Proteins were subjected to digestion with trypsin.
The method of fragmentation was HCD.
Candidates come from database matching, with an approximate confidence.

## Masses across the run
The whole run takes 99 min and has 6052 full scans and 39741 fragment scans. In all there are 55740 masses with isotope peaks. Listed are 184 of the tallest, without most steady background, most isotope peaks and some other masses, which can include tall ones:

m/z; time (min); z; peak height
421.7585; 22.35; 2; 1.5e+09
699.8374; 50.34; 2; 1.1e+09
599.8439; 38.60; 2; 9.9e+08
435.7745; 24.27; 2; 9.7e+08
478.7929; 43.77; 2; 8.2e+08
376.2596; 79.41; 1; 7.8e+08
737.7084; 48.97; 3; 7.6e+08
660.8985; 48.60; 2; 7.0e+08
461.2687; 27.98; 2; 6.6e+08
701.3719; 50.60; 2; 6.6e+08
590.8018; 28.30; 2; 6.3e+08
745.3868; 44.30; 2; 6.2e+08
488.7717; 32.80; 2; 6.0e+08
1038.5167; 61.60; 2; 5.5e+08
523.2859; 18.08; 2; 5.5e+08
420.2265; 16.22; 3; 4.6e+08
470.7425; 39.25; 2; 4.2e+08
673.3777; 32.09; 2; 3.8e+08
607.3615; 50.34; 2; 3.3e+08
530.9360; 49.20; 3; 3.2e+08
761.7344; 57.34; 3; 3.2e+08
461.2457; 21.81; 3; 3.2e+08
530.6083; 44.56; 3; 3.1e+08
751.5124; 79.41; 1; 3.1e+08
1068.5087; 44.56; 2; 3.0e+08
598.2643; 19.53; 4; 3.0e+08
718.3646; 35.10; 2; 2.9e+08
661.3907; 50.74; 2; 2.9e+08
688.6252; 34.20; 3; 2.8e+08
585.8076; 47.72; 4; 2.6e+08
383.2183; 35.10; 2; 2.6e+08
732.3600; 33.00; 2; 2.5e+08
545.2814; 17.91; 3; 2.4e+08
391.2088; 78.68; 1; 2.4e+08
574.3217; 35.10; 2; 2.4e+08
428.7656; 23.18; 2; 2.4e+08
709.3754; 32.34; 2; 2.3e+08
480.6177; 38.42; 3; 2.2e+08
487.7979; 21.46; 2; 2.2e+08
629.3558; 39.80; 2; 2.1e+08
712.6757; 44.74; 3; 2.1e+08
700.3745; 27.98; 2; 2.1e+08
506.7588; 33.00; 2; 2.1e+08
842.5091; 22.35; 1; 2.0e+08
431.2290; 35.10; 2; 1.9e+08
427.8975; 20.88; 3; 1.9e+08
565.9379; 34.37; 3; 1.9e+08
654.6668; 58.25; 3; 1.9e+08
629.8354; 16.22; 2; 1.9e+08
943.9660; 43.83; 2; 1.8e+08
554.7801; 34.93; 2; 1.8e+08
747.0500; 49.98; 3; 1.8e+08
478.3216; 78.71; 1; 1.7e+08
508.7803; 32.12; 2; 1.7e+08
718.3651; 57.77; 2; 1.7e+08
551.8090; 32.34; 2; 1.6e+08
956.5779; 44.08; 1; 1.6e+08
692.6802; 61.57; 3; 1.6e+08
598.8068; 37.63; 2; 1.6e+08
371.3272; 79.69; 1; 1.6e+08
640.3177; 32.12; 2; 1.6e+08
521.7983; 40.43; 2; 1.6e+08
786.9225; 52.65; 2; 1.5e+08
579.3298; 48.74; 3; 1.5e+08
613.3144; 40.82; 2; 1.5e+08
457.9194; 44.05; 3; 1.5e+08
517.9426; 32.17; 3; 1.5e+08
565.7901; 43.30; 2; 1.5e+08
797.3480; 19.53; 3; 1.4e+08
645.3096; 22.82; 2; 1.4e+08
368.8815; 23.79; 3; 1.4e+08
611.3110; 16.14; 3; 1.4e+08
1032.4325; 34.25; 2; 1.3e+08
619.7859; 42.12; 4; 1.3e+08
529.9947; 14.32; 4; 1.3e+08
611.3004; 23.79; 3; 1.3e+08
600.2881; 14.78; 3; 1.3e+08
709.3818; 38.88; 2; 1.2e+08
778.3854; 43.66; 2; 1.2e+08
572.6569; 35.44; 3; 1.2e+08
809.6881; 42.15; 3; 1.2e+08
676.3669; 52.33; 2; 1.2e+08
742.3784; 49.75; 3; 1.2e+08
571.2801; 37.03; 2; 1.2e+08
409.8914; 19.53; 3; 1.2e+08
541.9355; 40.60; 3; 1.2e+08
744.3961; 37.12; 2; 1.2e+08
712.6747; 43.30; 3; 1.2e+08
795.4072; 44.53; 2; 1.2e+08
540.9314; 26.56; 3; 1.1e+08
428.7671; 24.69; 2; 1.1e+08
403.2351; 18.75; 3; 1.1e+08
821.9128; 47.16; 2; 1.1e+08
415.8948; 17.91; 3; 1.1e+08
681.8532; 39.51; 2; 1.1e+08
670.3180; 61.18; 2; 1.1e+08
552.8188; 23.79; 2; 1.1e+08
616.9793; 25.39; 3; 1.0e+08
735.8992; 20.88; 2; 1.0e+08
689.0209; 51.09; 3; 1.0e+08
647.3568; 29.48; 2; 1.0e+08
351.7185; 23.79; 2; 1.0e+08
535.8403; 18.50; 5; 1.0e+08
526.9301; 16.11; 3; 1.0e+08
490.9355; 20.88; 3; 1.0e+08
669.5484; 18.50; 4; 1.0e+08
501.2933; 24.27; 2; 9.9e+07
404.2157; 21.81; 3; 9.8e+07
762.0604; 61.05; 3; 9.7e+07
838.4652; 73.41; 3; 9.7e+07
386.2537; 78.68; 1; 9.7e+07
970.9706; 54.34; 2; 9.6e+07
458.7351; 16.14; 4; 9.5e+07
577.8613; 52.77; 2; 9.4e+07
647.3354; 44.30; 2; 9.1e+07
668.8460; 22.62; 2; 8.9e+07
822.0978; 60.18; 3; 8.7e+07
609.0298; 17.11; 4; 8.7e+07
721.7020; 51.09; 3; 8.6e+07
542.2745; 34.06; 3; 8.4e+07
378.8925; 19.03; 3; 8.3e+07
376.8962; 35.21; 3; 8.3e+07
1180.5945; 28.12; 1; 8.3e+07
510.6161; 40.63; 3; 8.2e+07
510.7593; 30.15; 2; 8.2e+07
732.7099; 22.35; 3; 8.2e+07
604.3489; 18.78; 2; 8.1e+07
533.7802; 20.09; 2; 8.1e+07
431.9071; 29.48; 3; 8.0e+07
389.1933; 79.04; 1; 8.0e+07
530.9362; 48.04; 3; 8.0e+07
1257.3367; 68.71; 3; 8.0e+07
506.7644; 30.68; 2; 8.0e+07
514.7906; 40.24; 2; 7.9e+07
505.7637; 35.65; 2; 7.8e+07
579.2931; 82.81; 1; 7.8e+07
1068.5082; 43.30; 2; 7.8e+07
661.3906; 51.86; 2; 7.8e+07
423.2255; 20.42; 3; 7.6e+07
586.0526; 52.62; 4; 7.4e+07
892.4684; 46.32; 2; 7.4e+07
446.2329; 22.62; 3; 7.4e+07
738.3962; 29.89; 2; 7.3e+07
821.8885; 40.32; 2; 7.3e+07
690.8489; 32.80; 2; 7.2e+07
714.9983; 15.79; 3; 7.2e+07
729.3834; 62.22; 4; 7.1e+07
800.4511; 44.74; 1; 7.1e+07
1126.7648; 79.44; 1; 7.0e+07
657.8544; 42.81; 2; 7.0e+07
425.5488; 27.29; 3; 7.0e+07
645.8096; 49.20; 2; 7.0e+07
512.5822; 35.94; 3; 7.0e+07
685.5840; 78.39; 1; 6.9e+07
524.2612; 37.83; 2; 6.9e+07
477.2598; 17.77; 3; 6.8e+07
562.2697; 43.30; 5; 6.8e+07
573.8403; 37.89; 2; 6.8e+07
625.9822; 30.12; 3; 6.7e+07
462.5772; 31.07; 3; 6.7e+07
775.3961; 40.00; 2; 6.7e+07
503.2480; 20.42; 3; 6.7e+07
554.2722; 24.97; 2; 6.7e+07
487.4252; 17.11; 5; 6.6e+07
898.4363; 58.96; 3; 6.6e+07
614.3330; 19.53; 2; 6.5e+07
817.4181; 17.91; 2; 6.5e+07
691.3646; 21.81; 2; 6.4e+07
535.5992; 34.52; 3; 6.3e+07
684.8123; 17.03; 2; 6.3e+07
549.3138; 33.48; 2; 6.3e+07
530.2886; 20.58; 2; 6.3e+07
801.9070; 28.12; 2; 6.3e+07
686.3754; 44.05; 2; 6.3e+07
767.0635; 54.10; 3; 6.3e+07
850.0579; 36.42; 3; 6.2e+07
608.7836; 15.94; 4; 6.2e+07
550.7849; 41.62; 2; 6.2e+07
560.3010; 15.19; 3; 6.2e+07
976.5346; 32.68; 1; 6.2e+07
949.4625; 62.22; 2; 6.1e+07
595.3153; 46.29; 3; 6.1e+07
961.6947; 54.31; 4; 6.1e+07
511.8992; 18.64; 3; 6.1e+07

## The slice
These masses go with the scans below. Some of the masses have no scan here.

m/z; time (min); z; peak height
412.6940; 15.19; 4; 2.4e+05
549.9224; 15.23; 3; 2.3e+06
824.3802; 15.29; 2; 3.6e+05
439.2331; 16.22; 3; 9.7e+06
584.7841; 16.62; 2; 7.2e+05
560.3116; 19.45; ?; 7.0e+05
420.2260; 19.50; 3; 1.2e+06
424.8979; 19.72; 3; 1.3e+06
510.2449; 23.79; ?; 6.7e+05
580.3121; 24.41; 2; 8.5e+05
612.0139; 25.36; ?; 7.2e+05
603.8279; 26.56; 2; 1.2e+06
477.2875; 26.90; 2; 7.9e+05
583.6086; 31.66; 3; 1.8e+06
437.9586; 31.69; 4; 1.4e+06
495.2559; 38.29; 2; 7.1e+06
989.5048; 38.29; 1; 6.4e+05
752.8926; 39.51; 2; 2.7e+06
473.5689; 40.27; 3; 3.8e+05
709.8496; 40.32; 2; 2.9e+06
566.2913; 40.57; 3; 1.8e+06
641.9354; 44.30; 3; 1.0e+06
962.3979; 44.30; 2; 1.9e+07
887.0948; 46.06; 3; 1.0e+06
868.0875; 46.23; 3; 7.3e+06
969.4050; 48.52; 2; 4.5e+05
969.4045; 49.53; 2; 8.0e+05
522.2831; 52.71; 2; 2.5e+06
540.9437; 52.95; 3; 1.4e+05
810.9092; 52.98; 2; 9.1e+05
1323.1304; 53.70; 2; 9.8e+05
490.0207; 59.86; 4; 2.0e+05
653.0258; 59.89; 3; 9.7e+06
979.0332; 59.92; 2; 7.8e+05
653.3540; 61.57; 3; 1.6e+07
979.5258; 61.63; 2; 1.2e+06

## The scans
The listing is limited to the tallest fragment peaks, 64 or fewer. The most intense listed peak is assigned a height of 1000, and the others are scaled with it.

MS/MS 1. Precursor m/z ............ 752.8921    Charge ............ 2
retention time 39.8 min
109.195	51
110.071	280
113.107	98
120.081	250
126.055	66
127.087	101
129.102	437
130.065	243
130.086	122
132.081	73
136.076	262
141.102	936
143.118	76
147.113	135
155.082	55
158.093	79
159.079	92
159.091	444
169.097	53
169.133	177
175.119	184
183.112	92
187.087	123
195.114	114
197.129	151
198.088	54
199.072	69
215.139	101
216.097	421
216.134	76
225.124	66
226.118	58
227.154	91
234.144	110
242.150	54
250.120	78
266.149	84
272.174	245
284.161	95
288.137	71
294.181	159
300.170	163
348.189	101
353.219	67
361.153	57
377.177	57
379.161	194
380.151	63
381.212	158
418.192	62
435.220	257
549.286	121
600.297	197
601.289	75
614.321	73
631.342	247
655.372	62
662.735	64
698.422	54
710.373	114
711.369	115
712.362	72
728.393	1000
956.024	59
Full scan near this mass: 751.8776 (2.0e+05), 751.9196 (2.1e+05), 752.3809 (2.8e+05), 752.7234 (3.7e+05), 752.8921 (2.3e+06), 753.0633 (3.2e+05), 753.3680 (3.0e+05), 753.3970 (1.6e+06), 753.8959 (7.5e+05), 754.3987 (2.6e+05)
Top hit: IWTNYVPPVSNSK
Estimated probability: 99%
Lower-ranked matches: none close
Marked peaks:
y1 147.113
y2 234.144
y3 348.189
y4 435.220
y6 631.342
y7 728.393
b2 300.170
y1-H2O 129.102
y1-NH3 130.086
y2-H2O 216.134
y4-NH3 418.192
y6-NH3 614.321
y7-NH3 711.369
a2 272.174
PVS-H2O internal 266.149
PVS internal 284.161
VPP internal 294.181
TNY-H2O internal 361.153
TNY internal 379.161
PPVS internal 381.212
imm. Y 136.076
imm. W 159.091

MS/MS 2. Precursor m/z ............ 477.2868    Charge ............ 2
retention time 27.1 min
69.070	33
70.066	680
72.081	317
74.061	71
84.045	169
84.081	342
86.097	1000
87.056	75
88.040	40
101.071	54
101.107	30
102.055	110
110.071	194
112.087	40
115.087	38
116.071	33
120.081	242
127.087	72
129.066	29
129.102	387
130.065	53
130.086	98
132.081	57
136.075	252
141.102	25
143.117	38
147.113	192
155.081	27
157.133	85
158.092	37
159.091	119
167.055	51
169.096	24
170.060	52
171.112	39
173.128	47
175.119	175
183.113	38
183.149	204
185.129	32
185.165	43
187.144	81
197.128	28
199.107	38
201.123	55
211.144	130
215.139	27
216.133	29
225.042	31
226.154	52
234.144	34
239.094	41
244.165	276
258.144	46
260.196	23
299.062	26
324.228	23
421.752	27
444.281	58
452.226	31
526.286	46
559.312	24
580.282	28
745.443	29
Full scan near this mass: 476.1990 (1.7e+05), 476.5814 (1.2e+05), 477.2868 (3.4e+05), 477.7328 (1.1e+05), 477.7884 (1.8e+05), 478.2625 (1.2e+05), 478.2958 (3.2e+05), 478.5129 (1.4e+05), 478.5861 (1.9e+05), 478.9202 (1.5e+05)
Top hit: LAPILSDPK
Estimated probability: 90%
Lower-ranked matches: none close
Marked peaks:
y1 147.113
y2 244.165
y5 559.312
b2 185.129
y1-H2O 129.102
y1-NH3 130.086
y2-H2O 226.154
a2 157.133
PIL internal 324.228
PILSD internal 526.286
imm. P 70.066
imm. K-NH3 84.081
imm. L/I 86.097
imm. D 88.040
imm. K 101.107

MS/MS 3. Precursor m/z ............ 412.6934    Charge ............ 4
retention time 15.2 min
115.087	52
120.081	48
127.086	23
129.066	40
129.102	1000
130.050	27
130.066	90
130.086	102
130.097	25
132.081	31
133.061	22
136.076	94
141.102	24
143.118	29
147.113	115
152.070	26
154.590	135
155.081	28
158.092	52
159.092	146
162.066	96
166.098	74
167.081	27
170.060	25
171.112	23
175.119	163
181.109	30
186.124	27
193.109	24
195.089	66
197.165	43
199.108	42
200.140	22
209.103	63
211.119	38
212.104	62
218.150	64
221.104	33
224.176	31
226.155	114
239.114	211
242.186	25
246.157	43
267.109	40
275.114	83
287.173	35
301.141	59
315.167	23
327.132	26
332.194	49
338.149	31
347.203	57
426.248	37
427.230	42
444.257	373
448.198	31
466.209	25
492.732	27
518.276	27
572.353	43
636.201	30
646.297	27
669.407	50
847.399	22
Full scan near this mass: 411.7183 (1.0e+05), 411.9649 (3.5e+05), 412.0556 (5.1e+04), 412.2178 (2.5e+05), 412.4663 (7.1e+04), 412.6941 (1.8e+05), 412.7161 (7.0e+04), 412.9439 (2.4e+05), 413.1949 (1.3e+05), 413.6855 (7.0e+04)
Top hit: HTPEGAAHEAEWNAK
Estimated probability: 99%
Lower-ranked matches: none close
Marked peaks:
y1 147.113
y2 218.150
y3 332.194
y4 518.276
y7 847.399
y8++ 492.732
b2 239.114
y1-H2O 129.102
y1-NH3 130.086
y2-H2O 200.140
y3-NH3 315.167
b2-H2O 221.104
b7-H2O 646.297
a2 211.119
imm. W 159.092

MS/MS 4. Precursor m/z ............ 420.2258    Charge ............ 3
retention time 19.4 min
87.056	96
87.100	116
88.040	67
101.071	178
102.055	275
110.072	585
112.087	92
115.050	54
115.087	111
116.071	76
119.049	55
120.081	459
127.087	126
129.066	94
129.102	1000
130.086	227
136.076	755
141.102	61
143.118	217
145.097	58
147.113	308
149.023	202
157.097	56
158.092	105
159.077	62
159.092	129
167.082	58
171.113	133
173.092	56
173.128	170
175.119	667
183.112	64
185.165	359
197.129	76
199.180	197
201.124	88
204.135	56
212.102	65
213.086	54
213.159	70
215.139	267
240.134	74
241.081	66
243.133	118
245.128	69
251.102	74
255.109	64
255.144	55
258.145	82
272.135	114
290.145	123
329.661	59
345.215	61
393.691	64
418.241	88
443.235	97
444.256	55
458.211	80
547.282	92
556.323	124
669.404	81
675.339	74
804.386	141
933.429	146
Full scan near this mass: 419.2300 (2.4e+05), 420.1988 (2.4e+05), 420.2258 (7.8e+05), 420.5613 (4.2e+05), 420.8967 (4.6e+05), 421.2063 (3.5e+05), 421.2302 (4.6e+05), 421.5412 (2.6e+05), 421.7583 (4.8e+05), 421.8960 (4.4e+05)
Top hit: VLLEEQEKDR
Estimated probability: 99%
Lower-ranked matches: none close
Marked peaks:
y1 175.119
y2 290.145
y3 418.241
y4 547.282
y5 675.339
y6 804.386
y7 933.429
b2 213.159
y1-NH3 158.092
y2-H2O 272.135
y5-NH3++ 329.661
y6-H2O++ 393.691
y7-H2O++ 458.211
a2 185.165
imm. D 88.040
imm. Q 101.071
imm. E 102.055
imm. R-NH3 112.087

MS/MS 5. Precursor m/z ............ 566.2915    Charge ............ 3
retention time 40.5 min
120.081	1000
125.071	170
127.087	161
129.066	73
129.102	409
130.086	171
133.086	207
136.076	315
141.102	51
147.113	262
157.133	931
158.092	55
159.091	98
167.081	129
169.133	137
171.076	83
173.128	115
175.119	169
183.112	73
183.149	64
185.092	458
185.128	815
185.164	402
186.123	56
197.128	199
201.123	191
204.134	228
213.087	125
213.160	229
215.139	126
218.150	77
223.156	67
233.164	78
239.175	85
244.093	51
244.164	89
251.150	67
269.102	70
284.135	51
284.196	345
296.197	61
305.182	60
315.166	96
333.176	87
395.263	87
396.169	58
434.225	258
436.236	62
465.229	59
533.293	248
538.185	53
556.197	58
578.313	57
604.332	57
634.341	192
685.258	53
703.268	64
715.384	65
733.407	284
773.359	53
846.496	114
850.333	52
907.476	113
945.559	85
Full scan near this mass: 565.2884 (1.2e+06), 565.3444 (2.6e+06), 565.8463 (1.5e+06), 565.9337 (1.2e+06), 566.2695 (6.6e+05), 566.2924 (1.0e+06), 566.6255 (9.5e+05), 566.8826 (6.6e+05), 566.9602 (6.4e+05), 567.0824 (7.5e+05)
Top hit: DPPVMHITDLTTASAK
Estimated probability: 90%
Lower-ranked matches: none close
Marked peaks:
y1 147.113
y2 218.150
y3 305.182
y6 578.313
y9 907.476
b2 213.087
y1-H2O 129.102
y1-NH3 130.086
y2-NH3 201.123
a2 185.092
Another precursor seems to contribute: AIVIVTVTEGK (2+, m/z 565.34): b2 185.128, y2 204.134, b3 284.196, y3 333.176, y4 434.225, y5 533.293, y6 634.341, y7 733.407, y8 846.496, y9 945.559

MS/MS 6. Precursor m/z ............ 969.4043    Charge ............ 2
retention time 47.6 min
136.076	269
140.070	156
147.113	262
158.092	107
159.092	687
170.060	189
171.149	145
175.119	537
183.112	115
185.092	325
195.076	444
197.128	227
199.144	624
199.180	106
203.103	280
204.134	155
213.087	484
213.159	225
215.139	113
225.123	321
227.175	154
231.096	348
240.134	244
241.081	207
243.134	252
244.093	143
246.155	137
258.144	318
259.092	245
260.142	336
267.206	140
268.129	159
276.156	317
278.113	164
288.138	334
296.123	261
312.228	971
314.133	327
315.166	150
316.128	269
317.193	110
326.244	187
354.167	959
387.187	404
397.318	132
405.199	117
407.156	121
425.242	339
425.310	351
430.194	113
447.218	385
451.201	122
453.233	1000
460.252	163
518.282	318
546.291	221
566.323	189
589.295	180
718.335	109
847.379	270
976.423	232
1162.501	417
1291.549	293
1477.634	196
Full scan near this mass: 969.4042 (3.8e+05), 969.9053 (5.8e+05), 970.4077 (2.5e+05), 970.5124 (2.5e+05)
Top hit: ETTEWEWEEEEE(+14.02)AAR
Estimated probability: 85%
Lower-ranked matches: none close
Marked peaks:
y1 175.119
y2 246.155
y3 317.193
y4 460.252
y5 589.295
y6 718.335
y7 847.379
y8 976.423
y9 1162.501
y10 1291.549
y11 1477.634
b2 231.096
y1-NH3 158.092
b2-H2O 213.087
b3-H2O 314.133
a2 203.103
imm. W 159.092

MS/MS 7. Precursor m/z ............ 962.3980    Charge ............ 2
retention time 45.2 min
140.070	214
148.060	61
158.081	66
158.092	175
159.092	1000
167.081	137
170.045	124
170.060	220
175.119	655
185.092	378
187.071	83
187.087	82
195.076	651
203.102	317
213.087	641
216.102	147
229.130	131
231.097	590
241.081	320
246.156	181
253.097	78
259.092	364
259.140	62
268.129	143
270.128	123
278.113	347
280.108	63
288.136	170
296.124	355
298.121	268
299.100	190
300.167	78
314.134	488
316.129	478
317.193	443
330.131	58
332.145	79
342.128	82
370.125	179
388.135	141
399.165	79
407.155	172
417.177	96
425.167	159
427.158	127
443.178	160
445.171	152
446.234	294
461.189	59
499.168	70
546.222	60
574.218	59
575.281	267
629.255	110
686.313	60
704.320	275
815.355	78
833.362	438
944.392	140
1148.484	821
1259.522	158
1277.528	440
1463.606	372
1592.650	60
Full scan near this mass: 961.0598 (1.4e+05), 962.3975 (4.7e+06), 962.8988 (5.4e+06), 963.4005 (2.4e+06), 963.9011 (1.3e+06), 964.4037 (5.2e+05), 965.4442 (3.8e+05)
Against scan 6, the neutral mass is about 14.01 Da lighter. The peaks in common include scan 6's b2, y1, y2 and y3. Shifted by that mass: that scan's y4 to 446.234, y5 to 575.281, y6 to 704.320, y7 to 833.362, y9 to 1148.484.
Top hit: ETTEWEWEEEEEAAR
Estimated probability: 99%
Lower-ranked matches: none close
Marked peaks:
y1 175.119
y2 246.156
y3 317.193
y4 446.234
y5 575.281
y6 704.320
y7 833.362
y9 1148.484
y10 1277.528
y11 1463.606
y12 1592.650
b2 231.097
b3 332.145
b4 461.189
y1-NH3 158.092
y2-NH3 229.130
y3-NH3 300.167
y6-H2O 686.313
y7-H2O 815.355
y10-H2O 1259.522
b2-H2O 213.087
b3-H2O 314.134
b4-H2O 443.178
b5-H2O 629.255
a2 203.102
EE-H2O internal 241.081
EE internal 259.092
EW-CO internal 288.136
EW-H2O internal 298.121
EW internal 316.129
EEA internal 330.131
EEE-H2O internal 370.125
EEE internal 388.135
TEW-H2O internal 399.165
TEW internal 417.177
EWE-H2O internal 427.158
EWE internal 445.171
TEWE internal 546.222
EWEE internal 574.218
imm. W 159.092

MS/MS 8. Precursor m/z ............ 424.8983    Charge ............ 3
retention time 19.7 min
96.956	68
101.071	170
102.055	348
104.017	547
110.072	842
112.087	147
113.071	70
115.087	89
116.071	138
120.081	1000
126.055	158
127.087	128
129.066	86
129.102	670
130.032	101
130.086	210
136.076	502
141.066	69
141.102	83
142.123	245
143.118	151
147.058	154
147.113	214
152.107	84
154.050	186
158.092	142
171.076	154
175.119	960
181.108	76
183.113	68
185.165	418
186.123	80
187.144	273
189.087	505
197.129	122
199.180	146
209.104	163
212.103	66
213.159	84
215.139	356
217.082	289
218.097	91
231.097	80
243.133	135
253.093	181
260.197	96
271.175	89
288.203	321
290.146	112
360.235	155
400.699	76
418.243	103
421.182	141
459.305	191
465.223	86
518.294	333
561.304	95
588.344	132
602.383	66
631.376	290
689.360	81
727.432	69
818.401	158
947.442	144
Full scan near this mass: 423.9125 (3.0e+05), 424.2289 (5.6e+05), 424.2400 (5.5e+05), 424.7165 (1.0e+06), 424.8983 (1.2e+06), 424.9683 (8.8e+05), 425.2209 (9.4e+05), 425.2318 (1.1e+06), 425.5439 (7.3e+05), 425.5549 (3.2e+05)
Compared with scan 4, this peptide measures about 14.02 Da heavier. Shared peaks include scan 4's b2, y1, y2 and y3. Moved by the same mass: scan 4's y4 to 561.304, y5 to 689.360, y6 to 818.401, y7 to 947.442.
Top hit: VLLEEQE(+14.02)KDR
Estimated probability: 85%
Lower-ranked matches: none close
Marked peaks:
y1 175.119
y2 290.146
y3 418.243
y4 561.304
y5 689.360
y6 818.401
y7 947.442
b2 213.159
y1-NH3 158.092
y6-H2O++ 400.699
y7-H2O++ 465.223
a2 185.165
imm. Q 101.071
imm. E 102.055
imm. R-NH3 112.087

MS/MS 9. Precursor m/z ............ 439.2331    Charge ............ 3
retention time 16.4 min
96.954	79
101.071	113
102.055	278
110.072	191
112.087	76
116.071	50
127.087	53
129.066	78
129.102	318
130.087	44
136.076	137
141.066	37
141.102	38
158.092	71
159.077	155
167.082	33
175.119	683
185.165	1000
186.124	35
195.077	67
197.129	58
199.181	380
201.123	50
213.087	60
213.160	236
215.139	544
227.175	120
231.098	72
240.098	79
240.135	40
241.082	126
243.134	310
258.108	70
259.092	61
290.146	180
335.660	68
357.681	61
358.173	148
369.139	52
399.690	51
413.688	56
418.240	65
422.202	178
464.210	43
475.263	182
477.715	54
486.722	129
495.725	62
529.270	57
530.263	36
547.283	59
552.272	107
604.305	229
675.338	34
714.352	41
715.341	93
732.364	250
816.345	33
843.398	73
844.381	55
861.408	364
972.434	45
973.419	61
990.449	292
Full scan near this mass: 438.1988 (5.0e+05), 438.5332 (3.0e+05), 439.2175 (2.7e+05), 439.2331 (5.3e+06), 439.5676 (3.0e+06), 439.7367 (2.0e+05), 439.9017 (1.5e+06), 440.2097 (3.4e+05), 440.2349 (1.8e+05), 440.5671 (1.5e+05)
Against scan 4, this peptide measures about 57.02 Da heavier. The peaks in common include that scan's b2, y1 and y2. Moved by the same mass: that scan's y3 to 475.263, y4 to 604.305, y5 to 732.364, y6 to 861.408, y7 to 990.449.
Top hit: VLLEEQEK(+57.02)DR
Estimated probability: 65%
Lower-ranked matches: VLLEEQE(+57.02)KDR (confidence 5%)
Marked peaks for the first candidate:
y1 175.119
y2 290.146
y3 475.263
y4 604.305
y5 732.364
y6 861.408
y7 990.449
y7++ 495.725
y8++ 552.272
b2 213.160
y1-NH3 158.092
y5-H2O 714.352
y5-NH3 715.341
y5-H2O++ 357.681
y5-NH3++ 358.173
y6-H2O 843.398
y6-NH3 844.381
y6-H2O++ 422.202
y7-H2O 972.434
y7-NH3 973.419
y7-H2O++ 486.722
a2 185.165
LL-CO internal 199.181
LE-CO internal 215.139
LL internal 227.175
EE-CO internal 231.098
EQ-H2O internal 240.098
EE-H2O internal 241.082
LE internal 243.134
EQ internal 258.108
EE internal 259.092
imm. Q 101.071
imm. E 102.055
imm. R-NH3 112.087

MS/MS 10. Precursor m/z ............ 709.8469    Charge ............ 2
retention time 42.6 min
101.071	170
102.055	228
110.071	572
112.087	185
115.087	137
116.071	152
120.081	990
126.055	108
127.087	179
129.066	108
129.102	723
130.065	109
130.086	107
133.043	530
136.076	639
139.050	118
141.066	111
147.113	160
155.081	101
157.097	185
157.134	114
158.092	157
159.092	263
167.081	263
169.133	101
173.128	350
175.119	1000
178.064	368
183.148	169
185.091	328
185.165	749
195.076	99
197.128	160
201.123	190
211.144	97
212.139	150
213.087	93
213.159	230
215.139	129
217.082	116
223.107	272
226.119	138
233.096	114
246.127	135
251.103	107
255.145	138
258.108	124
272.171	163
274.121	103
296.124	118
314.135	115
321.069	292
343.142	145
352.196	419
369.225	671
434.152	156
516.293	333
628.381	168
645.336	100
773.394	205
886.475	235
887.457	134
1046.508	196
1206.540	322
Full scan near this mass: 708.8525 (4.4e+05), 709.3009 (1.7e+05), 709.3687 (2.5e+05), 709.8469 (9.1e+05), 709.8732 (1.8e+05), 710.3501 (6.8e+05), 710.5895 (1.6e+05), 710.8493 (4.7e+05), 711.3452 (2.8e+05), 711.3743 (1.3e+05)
Top hit: VIC(+57.02)C(+57.02)LQEFPPR
Estimated probability: 99%
Lower-ranked matches: none close
Marked peaks:
y1 175.119
y2 272.171
y3 369.225
y4 516.293
y5 645.336
y6 773.394
y7 886.475
y8 1046.508
y9 1206.540
b2 213.159
y1-NH3 158.092
y2-NH3 255.145
y3-NH3 352.196
a2 185.165
IC(+57.02)C(+57.02) internal 434.152
imm. Q 101.071
imm. E 102.055
imm. R-NH3 112.087
imm. F 120.081
imm. C(cam) 133.043

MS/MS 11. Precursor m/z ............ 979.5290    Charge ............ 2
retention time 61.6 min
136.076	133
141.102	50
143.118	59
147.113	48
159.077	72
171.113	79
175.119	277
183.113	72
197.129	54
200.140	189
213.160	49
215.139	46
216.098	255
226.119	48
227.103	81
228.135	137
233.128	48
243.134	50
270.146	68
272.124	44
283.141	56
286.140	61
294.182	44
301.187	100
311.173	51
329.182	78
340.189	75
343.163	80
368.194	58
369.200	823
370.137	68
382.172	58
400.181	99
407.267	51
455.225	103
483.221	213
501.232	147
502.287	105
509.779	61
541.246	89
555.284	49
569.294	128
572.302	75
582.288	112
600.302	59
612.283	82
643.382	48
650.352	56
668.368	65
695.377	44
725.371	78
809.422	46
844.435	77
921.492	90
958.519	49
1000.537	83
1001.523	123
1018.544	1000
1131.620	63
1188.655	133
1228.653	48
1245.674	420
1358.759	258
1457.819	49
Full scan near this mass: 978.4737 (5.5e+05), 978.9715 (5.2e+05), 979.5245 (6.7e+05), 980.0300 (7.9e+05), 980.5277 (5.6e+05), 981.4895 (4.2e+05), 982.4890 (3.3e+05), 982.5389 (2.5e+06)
Top hit: TGGLGDVLGGLPPVLAGN(+0.98)GHR
Estimated probability: 99%
Lower-ranked matches: none close
Marked peaks:
y1 175.119
y3 369.200
y5 541.246
y6 612.283
y7 725.371
y9 921.492
y10 1018.544
y10++ 509.779
y11 1131.620
y12 1188.655
y13 1245.674
y14 1358.759
y15 1457.819
b2 159.077
b3 216.098
b4 329.182
b6 501.232
b7 600.302
y10-NH3 1001.523
y13-NH3 1228.653
b4-H2O 311.173
b5-H2O 368.194
b6-H2O 483.221
b7-H2O 582.288
b8-H2O 695.377
b10-H2O 809.422
a4 301.187
a7 572.302
GL-CO internal 143.118
GL internal 171.113
PV internal 197.129
VL internal 213.160
GGL internal 228.135
GDV internal 272.124
LGD internal 286.140
PPV internal 294.182
GLGD internal 343.163
LPPV internal 407.267

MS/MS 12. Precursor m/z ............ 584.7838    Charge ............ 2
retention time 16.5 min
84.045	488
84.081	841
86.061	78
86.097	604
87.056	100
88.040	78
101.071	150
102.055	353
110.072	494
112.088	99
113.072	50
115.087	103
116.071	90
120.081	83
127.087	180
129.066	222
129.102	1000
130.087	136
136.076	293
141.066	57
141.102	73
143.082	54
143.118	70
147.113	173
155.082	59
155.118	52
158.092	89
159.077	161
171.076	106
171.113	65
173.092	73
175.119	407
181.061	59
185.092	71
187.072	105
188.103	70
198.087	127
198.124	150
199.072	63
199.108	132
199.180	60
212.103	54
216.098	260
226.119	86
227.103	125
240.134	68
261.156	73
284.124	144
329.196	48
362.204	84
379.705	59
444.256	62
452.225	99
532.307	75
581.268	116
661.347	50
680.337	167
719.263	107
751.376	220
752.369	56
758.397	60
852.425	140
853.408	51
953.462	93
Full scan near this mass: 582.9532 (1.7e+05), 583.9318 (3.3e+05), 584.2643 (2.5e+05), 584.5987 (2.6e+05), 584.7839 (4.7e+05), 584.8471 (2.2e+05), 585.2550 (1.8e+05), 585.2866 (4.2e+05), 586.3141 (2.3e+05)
Top hit: TNTTAVENYR
Estimated probability: 98%
Lower-ranked matches: none close
Marked peaks:
y1 175.119
y3 452.225
y4 581.268
y5 680.337
y6 751.376
y7 852.425
y8 953.462
b2 216.098
y1-NH3 158.092
b2-H2O 198.087
b2-NH3 199.072
a2 188.103
imm. E-H2O 84.045
imm. N 87.056
imm. E 102.055
imm. R-NH3 112.088
imm. Y 136.076

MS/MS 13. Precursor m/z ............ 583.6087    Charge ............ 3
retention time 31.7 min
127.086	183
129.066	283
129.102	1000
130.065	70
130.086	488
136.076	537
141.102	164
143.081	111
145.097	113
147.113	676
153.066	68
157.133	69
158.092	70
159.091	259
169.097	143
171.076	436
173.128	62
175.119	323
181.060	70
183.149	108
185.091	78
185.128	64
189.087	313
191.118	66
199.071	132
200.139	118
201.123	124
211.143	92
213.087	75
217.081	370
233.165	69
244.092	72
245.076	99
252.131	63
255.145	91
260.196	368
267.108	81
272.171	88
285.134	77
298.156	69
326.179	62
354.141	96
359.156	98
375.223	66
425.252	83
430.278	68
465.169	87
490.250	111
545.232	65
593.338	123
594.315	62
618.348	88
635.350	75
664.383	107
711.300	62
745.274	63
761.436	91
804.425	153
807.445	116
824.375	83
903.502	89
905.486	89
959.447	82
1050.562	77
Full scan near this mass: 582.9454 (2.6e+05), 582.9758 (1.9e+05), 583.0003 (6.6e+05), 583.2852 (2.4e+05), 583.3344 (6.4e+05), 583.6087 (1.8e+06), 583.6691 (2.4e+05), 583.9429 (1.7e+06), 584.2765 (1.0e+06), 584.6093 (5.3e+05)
Top hit: TDESEHFVWKDDIK
Estimated probability: 99%
Lower-ranked matches: none close
Marked peaks:
y1 147.113
y2 260.196
y3 375.223
y4 490.250
y5 618.348
y6 804.425
y7 903.502
y8 1050.562
y9++ 594.315
b2 217.081
y1-H2O 129.102
y1-NH3 130.086
b2-H2O 199.071
a2 189.087
SEH internal 354.141
KDD internal 359.156
WKDD internal 545.232
imm. W 159.091

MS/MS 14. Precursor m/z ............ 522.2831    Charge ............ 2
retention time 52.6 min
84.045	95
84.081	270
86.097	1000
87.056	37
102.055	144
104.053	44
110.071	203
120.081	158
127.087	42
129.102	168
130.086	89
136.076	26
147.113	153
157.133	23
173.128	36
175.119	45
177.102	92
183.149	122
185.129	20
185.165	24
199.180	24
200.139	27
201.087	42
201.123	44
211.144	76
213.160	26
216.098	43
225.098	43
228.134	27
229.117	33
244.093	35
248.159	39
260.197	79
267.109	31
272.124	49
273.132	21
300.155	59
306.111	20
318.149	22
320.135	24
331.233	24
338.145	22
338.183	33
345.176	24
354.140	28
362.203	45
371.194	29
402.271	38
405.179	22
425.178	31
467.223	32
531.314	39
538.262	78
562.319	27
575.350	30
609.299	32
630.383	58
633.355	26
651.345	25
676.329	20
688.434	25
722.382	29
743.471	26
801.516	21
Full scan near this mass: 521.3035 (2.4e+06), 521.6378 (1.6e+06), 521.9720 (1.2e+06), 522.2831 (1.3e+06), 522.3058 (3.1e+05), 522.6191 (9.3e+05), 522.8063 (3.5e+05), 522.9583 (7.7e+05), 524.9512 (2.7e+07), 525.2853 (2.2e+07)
Top hit: EHALSALFR
Estimated probability: 60%
Lower-ranked matches: none close
Marked peaks:
y1 175.119
b2 267.109
b3 338.145
b5 538.262
b6 609.299
b7 722.382
b3-H2O 320.135
a1 102.055
AL-CO internal 157.133
AL internal 185.129
imm. E-H2O 84.045
imm. L/I 86.097
imm. H 110.071
imm. F 120.081
Another precursor seems to contribute: LSHEALAPLVEAALK (3+, m/z 521.30): y1 147.113, b2 201.123, y2 260.197, y3 331.233, b3 338.183, y4 402.271, b4 467.223, y5 531.314, y6 630.383, b6 651.345, y7 743.471

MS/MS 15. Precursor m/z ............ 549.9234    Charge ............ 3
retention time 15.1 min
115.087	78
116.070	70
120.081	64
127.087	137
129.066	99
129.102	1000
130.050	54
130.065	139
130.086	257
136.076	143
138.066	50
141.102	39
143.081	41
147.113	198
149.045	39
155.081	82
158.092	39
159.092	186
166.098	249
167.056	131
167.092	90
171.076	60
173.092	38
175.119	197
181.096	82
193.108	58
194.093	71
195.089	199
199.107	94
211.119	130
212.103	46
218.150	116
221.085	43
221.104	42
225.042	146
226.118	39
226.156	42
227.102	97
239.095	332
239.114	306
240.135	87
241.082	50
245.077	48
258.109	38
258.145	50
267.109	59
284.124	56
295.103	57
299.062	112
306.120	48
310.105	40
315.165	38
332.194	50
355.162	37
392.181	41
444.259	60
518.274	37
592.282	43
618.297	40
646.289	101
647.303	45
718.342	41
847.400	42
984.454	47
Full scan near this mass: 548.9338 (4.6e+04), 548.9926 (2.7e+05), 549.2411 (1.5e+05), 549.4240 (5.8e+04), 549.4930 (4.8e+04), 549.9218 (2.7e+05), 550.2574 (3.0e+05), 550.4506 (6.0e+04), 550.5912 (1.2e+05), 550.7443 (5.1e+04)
The same neutral mass as scan 3, at another charge and at about the same time. Shared peaks include that scan's b2, y1, y2, y3, y4 and y7.
Top hit: HTPEGAAHEAEWNAK
Estimated probability: 99%
Lower-ranked matches: none close
Marked peaks:
y1 147.113
y2 218.150
y3 332.194
y4 518.274
y7 847.400
y8 984.454
y11++ 592.282
b2 239.114
y1-H2O 129.102
y1-NH3 130.086
y3-NH3 315.165
b2-H2O 221.104
b7-H2O 646.289
b8-H2O++ 392.181
a2 211.119
EGA internal 258.109
PEG internal 284.124
PEGA internal 355.162
imm. W 159.092

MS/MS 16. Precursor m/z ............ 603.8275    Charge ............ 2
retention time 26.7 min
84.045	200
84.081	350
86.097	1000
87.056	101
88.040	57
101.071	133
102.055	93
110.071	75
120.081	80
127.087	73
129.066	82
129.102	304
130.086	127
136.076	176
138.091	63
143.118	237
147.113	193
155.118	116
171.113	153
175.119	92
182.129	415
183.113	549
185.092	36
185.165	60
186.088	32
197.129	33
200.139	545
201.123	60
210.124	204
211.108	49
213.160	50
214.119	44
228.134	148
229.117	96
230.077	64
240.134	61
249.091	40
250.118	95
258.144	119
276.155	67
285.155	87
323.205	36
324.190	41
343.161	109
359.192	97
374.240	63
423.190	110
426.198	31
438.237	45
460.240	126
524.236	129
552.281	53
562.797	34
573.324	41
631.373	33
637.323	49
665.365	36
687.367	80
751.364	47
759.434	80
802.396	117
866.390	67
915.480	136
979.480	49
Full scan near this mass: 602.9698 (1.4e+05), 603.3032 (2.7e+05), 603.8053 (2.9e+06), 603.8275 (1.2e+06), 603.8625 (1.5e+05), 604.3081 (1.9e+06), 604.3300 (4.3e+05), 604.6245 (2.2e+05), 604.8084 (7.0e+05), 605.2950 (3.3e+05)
Top hit: AVNYGASAVNLK
Estimated probability: 99%
Lower-ranked matches: none close
Marked peaks:
y1 147.113
y3 374.240
y6 631.373
y8 759.434
b2 171.113
b3 285.155
y1-H2O 129.102
y1-NH3 130.086
a2 143.118
SAV-H2O internal 240.134
SAV internal 258.144
imm. K-NH3 84.081
imm. L/I 86.097
imm. N 87.056
imm. Y 136.076
Another precursor seems to contribute: QVLDNLTM(+15.99)EK (2+, m/z 603.81): b2 228.134, y2 276.155, y3 423.190, y4 524.236, y5 637.323, y6 751.364, y7 866.390, y8 979.480

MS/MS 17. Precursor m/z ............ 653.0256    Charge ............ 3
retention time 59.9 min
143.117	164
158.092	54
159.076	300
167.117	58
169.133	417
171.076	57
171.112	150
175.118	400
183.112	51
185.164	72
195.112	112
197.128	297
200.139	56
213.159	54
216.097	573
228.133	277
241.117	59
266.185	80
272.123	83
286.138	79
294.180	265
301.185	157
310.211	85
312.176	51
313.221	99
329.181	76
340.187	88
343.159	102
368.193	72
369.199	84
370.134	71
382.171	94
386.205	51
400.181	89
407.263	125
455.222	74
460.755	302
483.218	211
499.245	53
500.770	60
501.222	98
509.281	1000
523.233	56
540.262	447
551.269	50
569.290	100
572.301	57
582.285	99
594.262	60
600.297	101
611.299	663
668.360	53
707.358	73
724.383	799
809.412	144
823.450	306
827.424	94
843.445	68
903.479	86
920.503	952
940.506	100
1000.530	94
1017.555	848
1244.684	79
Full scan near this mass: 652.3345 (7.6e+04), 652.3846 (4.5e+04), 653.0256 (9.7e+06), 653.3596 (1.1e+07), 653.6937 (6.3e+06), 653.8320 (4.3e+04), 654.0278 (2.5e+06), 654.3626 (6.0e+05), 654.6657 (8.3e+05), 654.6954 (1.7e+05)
Compared with scan 11, the neutral mass is about 0.99 Da lighter. Shared peaks include that scan's b2, b3, b4, b7, y1 and y3. Shifted by that mass: scan 11's y5 to 540.262, y6 to 611.299, y7 to 724.383, y9 to 920.503, y10 to 1017.555.
Top hit: TGGLGDVLGGLPPVLAGNGHR
Estimated probability: 99%
Lower-ranked matches: none close
Marked peaks:
y1 175.118
y2 312.176
y3 369.199
y5 540.262
y6 611.299
y7 724.383
y8 823.450
y9 920.503
y9++ 460.755
y10 1017.555
y10++ 509.281
y13 1244.684
b2 159.076
b3 216.097
b4 329.181
b5 386.205
b7 600.297
b10 827.424
b11 940.506
y1-NH3 158.092
y5-NH3 523.233
y7-NH3 707.358
y9-NH3 903.479
y10-NH3 1000.530
y10-NH3++ 500.770
b5-H2O 368.193
b6-H2O 483.218
b7-H2O 582.285
b10-H2O 809.412
a4 301.185
a7 572.301
GL-CO internal 143.117
PP-CO internal 167.117
PV-CO internal 169.133
GL internal 171.112
VL-CO internal 185.164
PP internal 195.112
PV internal 197.128
VL internal 213.159
GGL internal 228.133
GDV internal 272.123
LGD internal 286.138
PPV internal 294.180
PVL internal 310.211
GLGD internal 343.159
LPPV internal 407.263

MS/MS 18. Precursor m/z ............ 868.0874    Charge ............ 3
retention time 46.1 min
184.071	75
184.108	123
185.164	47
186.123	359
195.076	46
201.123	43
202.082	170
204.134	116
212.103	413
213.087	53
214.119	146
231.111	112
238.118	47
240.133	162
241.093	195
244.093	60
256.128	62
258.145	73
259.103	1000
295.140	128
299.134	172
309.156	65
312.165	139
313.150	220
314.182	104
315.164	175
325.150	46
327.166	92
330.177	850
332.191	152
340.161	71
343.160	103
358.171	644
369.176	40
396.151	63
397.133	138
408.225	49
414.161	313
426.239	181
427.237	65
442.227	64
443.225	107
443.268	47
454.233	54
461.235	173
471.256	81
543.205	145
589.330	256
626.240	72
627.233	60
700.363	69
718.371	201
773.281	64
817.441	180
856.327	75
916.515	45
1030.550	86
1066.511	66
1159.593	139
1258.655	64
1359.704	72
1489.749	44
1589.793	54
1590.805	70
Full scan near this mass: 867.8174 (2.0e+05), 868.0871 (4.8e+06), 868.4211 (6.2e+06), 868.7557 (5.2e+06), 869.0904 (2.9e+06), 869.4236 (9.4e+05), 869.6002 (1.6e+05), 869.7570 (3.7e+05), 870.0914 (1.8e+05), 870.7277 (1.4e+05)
Top hit: GSNVIPNSDETETVENVVEKEQGK
Estimated probability: 99%
Lower-ranked matches: none close
Marked peaks:
y2 204.134
y3 332.191
y4 461.235
y5 589.330
y6 718.371
y7 817.441
y8 916.515
y9 1030.550
y10 1159.593
y11 1258.655
y12 1359.704
y14 1589.793
b3 259.103
b4 358.171
b5 471.256
y2-H2O 186.123
y3-H2O 314.182
y3-NH3 315.164
y4-H2O 443.225
y6-H2O 700.363
b3-H2O 241.093
b4-H2O 340.161
b5-NH3 454.233
a3 231.111
a4 330.177
SN-H2O internal 184.071
PN-CO internal 184.108
TV internal 201.123
SN internal 202.082
PN internal 212.103
NV internal 214.119
EK-H2O internal 240.133
EN internal 244.093
EK internal 258.145
PNS internal 299.134
VEN-H2O internal 325.150
VEN internal 343.160
PNSD internal 414.161
VENV internal 442.227
PNSDE internal 543.205
y14 M+1 1590.805

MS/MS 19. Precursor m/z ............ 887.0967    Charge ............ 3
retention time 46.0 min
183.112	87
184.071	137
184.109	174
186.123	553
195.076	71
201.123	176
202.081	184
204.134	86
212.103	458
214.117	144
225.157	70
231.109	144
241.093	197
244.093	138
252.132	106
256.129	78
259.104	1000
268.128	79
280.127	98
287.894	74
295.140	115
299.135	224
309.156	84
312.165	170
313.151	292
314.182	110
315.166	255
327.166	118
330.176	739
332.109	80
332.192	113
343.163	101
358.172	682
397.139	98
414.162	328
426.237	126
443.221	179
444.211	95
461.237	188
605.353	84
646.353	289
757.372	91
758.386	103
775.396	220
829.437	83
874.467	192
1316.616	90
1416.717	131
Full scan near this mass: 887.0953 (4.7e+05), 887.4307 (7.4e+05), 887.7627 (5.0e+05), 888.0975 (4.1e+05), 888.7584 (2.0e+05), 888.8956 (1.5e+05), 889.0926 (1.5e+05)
Top hit: GSNVIPNSDETETVENVVEK(+57.02)EQGK
Estimated probability: 40%
Lower-ranked matches: none close
Marked peaks:
y2 204.134
y3 332.192
y4 461.237
y5 646.353
y6 775.396
y7 874.467
y12 1416.717
b3 259.104
b4 358.172
y2-H2O 186.123
y3-H2O 314.182
y3-NH3 315.166
y4-H2O 443.221
y4-NH3 444.211
b3-H2O 241.093
a3 231.109
a4 330.176
TV-H2O internal 183.112
SN-H2O internal 184.071
PN-CO internal 184.109
TV internal 201.123
SN internal 202.081
PN internal 212.103
NV internal 214.117
EN internal 244.093
PNS internal 299.135
SDE internal 332.109
VEN internal 343.163
PNSD internal 414.162

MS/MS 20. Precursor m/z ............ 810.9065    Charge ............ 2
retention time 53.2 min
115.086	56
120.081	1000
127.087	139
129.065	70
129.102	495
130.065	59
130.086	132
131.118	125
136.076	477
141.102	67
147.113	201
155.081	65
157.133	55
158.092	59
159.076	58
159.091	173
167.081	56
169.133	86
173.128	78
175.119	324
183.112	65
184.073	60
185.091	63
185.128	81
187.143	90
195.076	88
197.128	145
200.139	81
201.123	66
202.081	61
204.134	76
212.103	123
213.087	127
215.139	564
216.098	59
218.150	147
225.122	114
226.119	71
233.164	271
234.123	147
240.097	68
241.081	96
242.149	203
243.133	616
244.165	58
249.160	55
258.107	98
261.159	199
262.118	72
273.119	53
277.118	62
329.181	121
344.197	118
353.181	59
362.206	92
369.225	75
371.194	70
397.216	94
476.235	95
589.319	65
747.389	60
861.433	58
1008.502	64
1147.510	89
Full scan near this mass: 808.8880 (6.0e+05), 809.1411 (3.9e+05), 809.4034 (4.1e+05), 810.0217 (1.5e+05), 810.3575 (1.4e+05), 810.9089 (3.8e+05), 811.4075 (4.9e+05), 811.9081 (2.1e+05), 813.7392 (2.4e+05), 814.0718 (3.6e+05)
Top hit: LELQEFNSALEEAK
Estimated probability: 99%
Lower-ranked matches: none close
Marked peaks:
y1 147.113
y2 218.150
y4 476.235
y5 589.319
y7 747.389
y8 861.433
y9 1008.502
b2 243.133
y1-H2O 129.102
y1-NH3 130.086
y2-H2O 200.139
y2-NH3 201.123
y3-H2O 329.181
b2-H2O 225.122
a2 215.139
NSA internal 273.119
ELQ-H2O internal 353.181
ELQ internal 371.194
imm. F 120.081

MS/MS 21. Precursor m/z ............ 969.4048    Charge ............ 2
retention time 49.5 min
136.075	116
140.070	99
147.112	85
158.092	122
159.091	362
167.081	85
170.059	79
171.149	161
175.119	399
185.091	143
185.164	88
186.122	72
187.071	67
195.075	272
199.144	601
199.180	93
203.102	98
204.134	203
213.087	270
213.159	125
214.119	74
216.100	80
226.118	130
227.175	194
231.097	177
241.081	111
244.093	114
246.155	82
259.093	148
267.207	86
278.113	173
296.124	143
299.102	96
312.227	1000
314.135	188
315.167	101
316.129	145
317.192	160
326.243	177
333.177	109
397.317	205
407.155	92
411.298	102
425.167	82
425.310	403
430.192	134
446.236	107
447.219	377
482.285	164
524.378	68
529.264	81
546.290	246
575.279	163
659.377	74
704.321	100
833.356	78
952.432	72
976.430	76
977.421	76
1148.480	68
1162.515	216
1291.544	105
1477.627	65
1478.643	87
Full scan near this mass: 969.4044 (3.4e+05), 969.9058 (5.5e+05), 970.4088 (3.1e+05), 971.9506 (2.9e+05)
Same precursor as scan 6, but 2 min later. A modification may sit on another residue here, which would move the fragments between the two sites. Shared peaks include that scan's b2, y1, y2, y3, y8, y9, y10 and y11.
Top hit: ETTEWEWE(+14.02)EEEEAAR
Estimated probability: 80%
Lower-ranked matches: ETTEWEWEE(+14.02)EEEAAR (confidence 5%)
Marked peaks for the first candidate:
y1 175.119
y2 246.155
y3 317.192
y4 446.236
y5 575.279
y6 704.321
y7 833.356
y8 976.430
y9 1162.515
y10 1291.544
y11 1477.627
b2 231.097
y1-NH3 158.092
b2-H2O 213.087
b3-H2O 314.135
a2 203.102
imm. W 159.091
y11 M+1 1478.643

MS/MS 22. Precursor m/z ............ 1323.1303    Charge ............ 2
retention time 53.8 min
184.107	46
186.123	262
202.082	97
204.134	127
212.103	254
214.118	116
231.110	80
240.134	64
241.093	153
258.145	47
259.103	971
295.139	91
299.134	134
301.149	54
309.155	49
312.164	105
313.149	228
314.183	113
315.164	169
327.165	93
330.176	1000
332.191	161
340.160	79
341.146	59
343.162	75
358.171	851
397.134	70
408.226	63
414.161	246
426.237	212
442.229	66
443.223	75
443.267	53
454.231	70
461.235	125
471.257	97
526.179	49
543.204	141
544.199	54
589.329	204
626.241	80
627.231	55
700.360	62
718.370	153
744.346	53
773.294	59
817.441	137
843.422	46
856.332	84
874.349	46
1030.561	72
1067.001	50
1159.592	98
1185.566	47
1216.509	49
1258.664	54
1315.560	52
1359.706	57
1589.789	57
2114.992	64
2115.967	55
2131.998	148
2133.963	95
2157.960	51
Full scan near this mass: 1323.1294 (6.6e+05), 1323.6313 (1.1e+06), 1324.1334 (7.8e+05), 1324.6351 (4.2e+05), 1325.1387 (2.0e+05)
Top hit: no confident match

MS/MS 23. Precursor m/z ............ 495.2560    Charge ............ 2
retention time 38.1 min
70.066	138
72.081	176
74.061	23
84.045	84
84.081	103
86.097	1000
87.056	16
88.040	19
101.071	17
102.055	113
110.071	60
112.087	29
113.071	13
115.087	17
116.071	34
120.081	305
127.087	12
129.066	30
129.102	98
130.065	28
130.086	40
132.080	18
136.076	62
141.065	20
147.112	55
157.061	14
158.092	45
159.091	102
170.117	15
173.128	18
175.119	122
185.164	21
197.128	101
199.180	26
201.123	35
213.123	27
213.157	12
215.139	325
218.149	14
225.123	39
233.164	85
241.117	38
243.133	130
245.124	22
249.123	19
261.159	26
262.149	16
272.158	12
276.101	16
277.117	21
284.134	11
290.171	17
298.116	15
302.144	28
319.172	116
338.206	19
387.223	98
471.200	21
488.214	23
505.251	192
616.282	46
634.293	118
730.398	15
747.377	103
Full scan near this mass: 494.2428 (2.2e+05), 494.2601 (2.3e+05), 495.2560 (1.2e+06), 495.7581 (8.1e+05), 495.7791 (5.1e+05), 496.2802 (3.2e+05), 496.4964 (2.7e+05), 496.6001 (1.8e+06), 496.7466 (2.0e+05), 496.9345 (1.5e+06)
Top hit: ELLEWGSR
Estimated probability: 99%
Lower-ranked matches: none close
Marked peaks:
y1 175.119
y2 262.149
y3 319.172
y4 505.251
y5 634.293
y6 747.377
b2 243.133
y1-NH3 158.092
y2-NH3 245.124
y3-NH3 302.144
y5-H2O 616.282
b2-H2O 225.123
b3-H2O 338.206
a1 102.055
a2 215.139
imm. E-H2O 84.045
imm. L/I 86.097
imm. R-NH3 112.087
imm. W 159.091

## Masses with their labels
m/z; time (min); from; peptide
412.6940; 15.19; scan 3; HTPEGAAHEAEWNAK
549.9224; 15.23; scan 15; HTPEGAAHEAEWNAK
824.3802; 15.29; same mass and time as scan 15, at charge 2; HTPEGAAHEAEWNAK
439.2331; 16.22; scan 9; VLLEEQEK(+57.02)DR (uncertain)
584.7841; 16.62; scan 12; TNTTAVENYR
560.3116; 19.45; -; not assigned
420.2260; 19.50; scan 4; VLLEEQEKDR
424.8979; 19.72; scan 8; VLLEEQE(+14.02)KDR
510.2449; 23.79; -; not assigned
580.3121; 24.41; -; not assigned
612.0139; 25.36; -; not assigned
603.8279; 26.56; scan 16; AVNYGASAVNLK
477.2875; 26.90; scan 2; LAPILSDPK
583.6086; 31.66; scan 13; TDESEHFVWKDDIK
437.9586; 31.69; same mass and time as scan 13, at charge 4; TDESEHFVWKDDIK
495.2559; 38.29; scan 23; ELLEWGSR
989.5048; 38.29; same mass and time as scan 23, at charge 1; ELLEWGSR
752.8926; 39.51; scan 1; IWTNYVPPVSNSK
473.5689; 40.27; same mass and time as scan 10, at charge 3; VIC(+57.02)C(+57.02)LQEFPPR
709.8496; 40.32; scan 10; VIC(+57.02)C(+57.02)LQEFPPR
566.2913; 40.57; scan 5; DPPVMHITDLTTASAK
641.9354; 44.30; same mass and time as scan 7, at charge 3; ETTEWEWEEEEEAAR
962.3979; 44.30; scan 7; ETTEWEWEEEEEAAR
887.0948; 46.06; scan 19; GSNVIPNSDETETVENVVEK(+57.02)EQGK (only a guess)
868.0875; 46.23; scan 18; GSNVIPNSDETETVENVVEKEQGK
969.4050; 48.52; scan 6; ETTEWEWEEEEE(+14.02)AAR
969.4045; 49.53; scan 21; ETTEWEWE(+14.02)EEEEAAR (site uncertain)
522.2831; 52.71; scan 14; EHALSALFR (uncertain)
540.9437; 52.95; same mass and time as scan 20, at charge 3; LELQEFNSALEEAK
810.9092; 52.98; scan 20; LELQEFNSALEEAK
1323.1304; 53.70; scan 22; not assigned
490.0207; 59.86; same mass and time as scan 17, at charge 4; TGGLGDVLGGLPPVLAGNGHR
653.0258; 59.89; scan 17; TGGLGDVLGGLPPVLAGNGHR
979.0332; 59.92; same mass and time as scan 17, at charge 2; TGGLGDVLGGLPPVLAGNGHR
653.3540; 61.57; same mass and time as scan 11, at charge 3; TGGLGDVLGGLPPVLAGN(+0.98)GHR
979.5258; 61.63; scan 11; TGGLGDVLGGLPPVLAGN(+0.98)GHR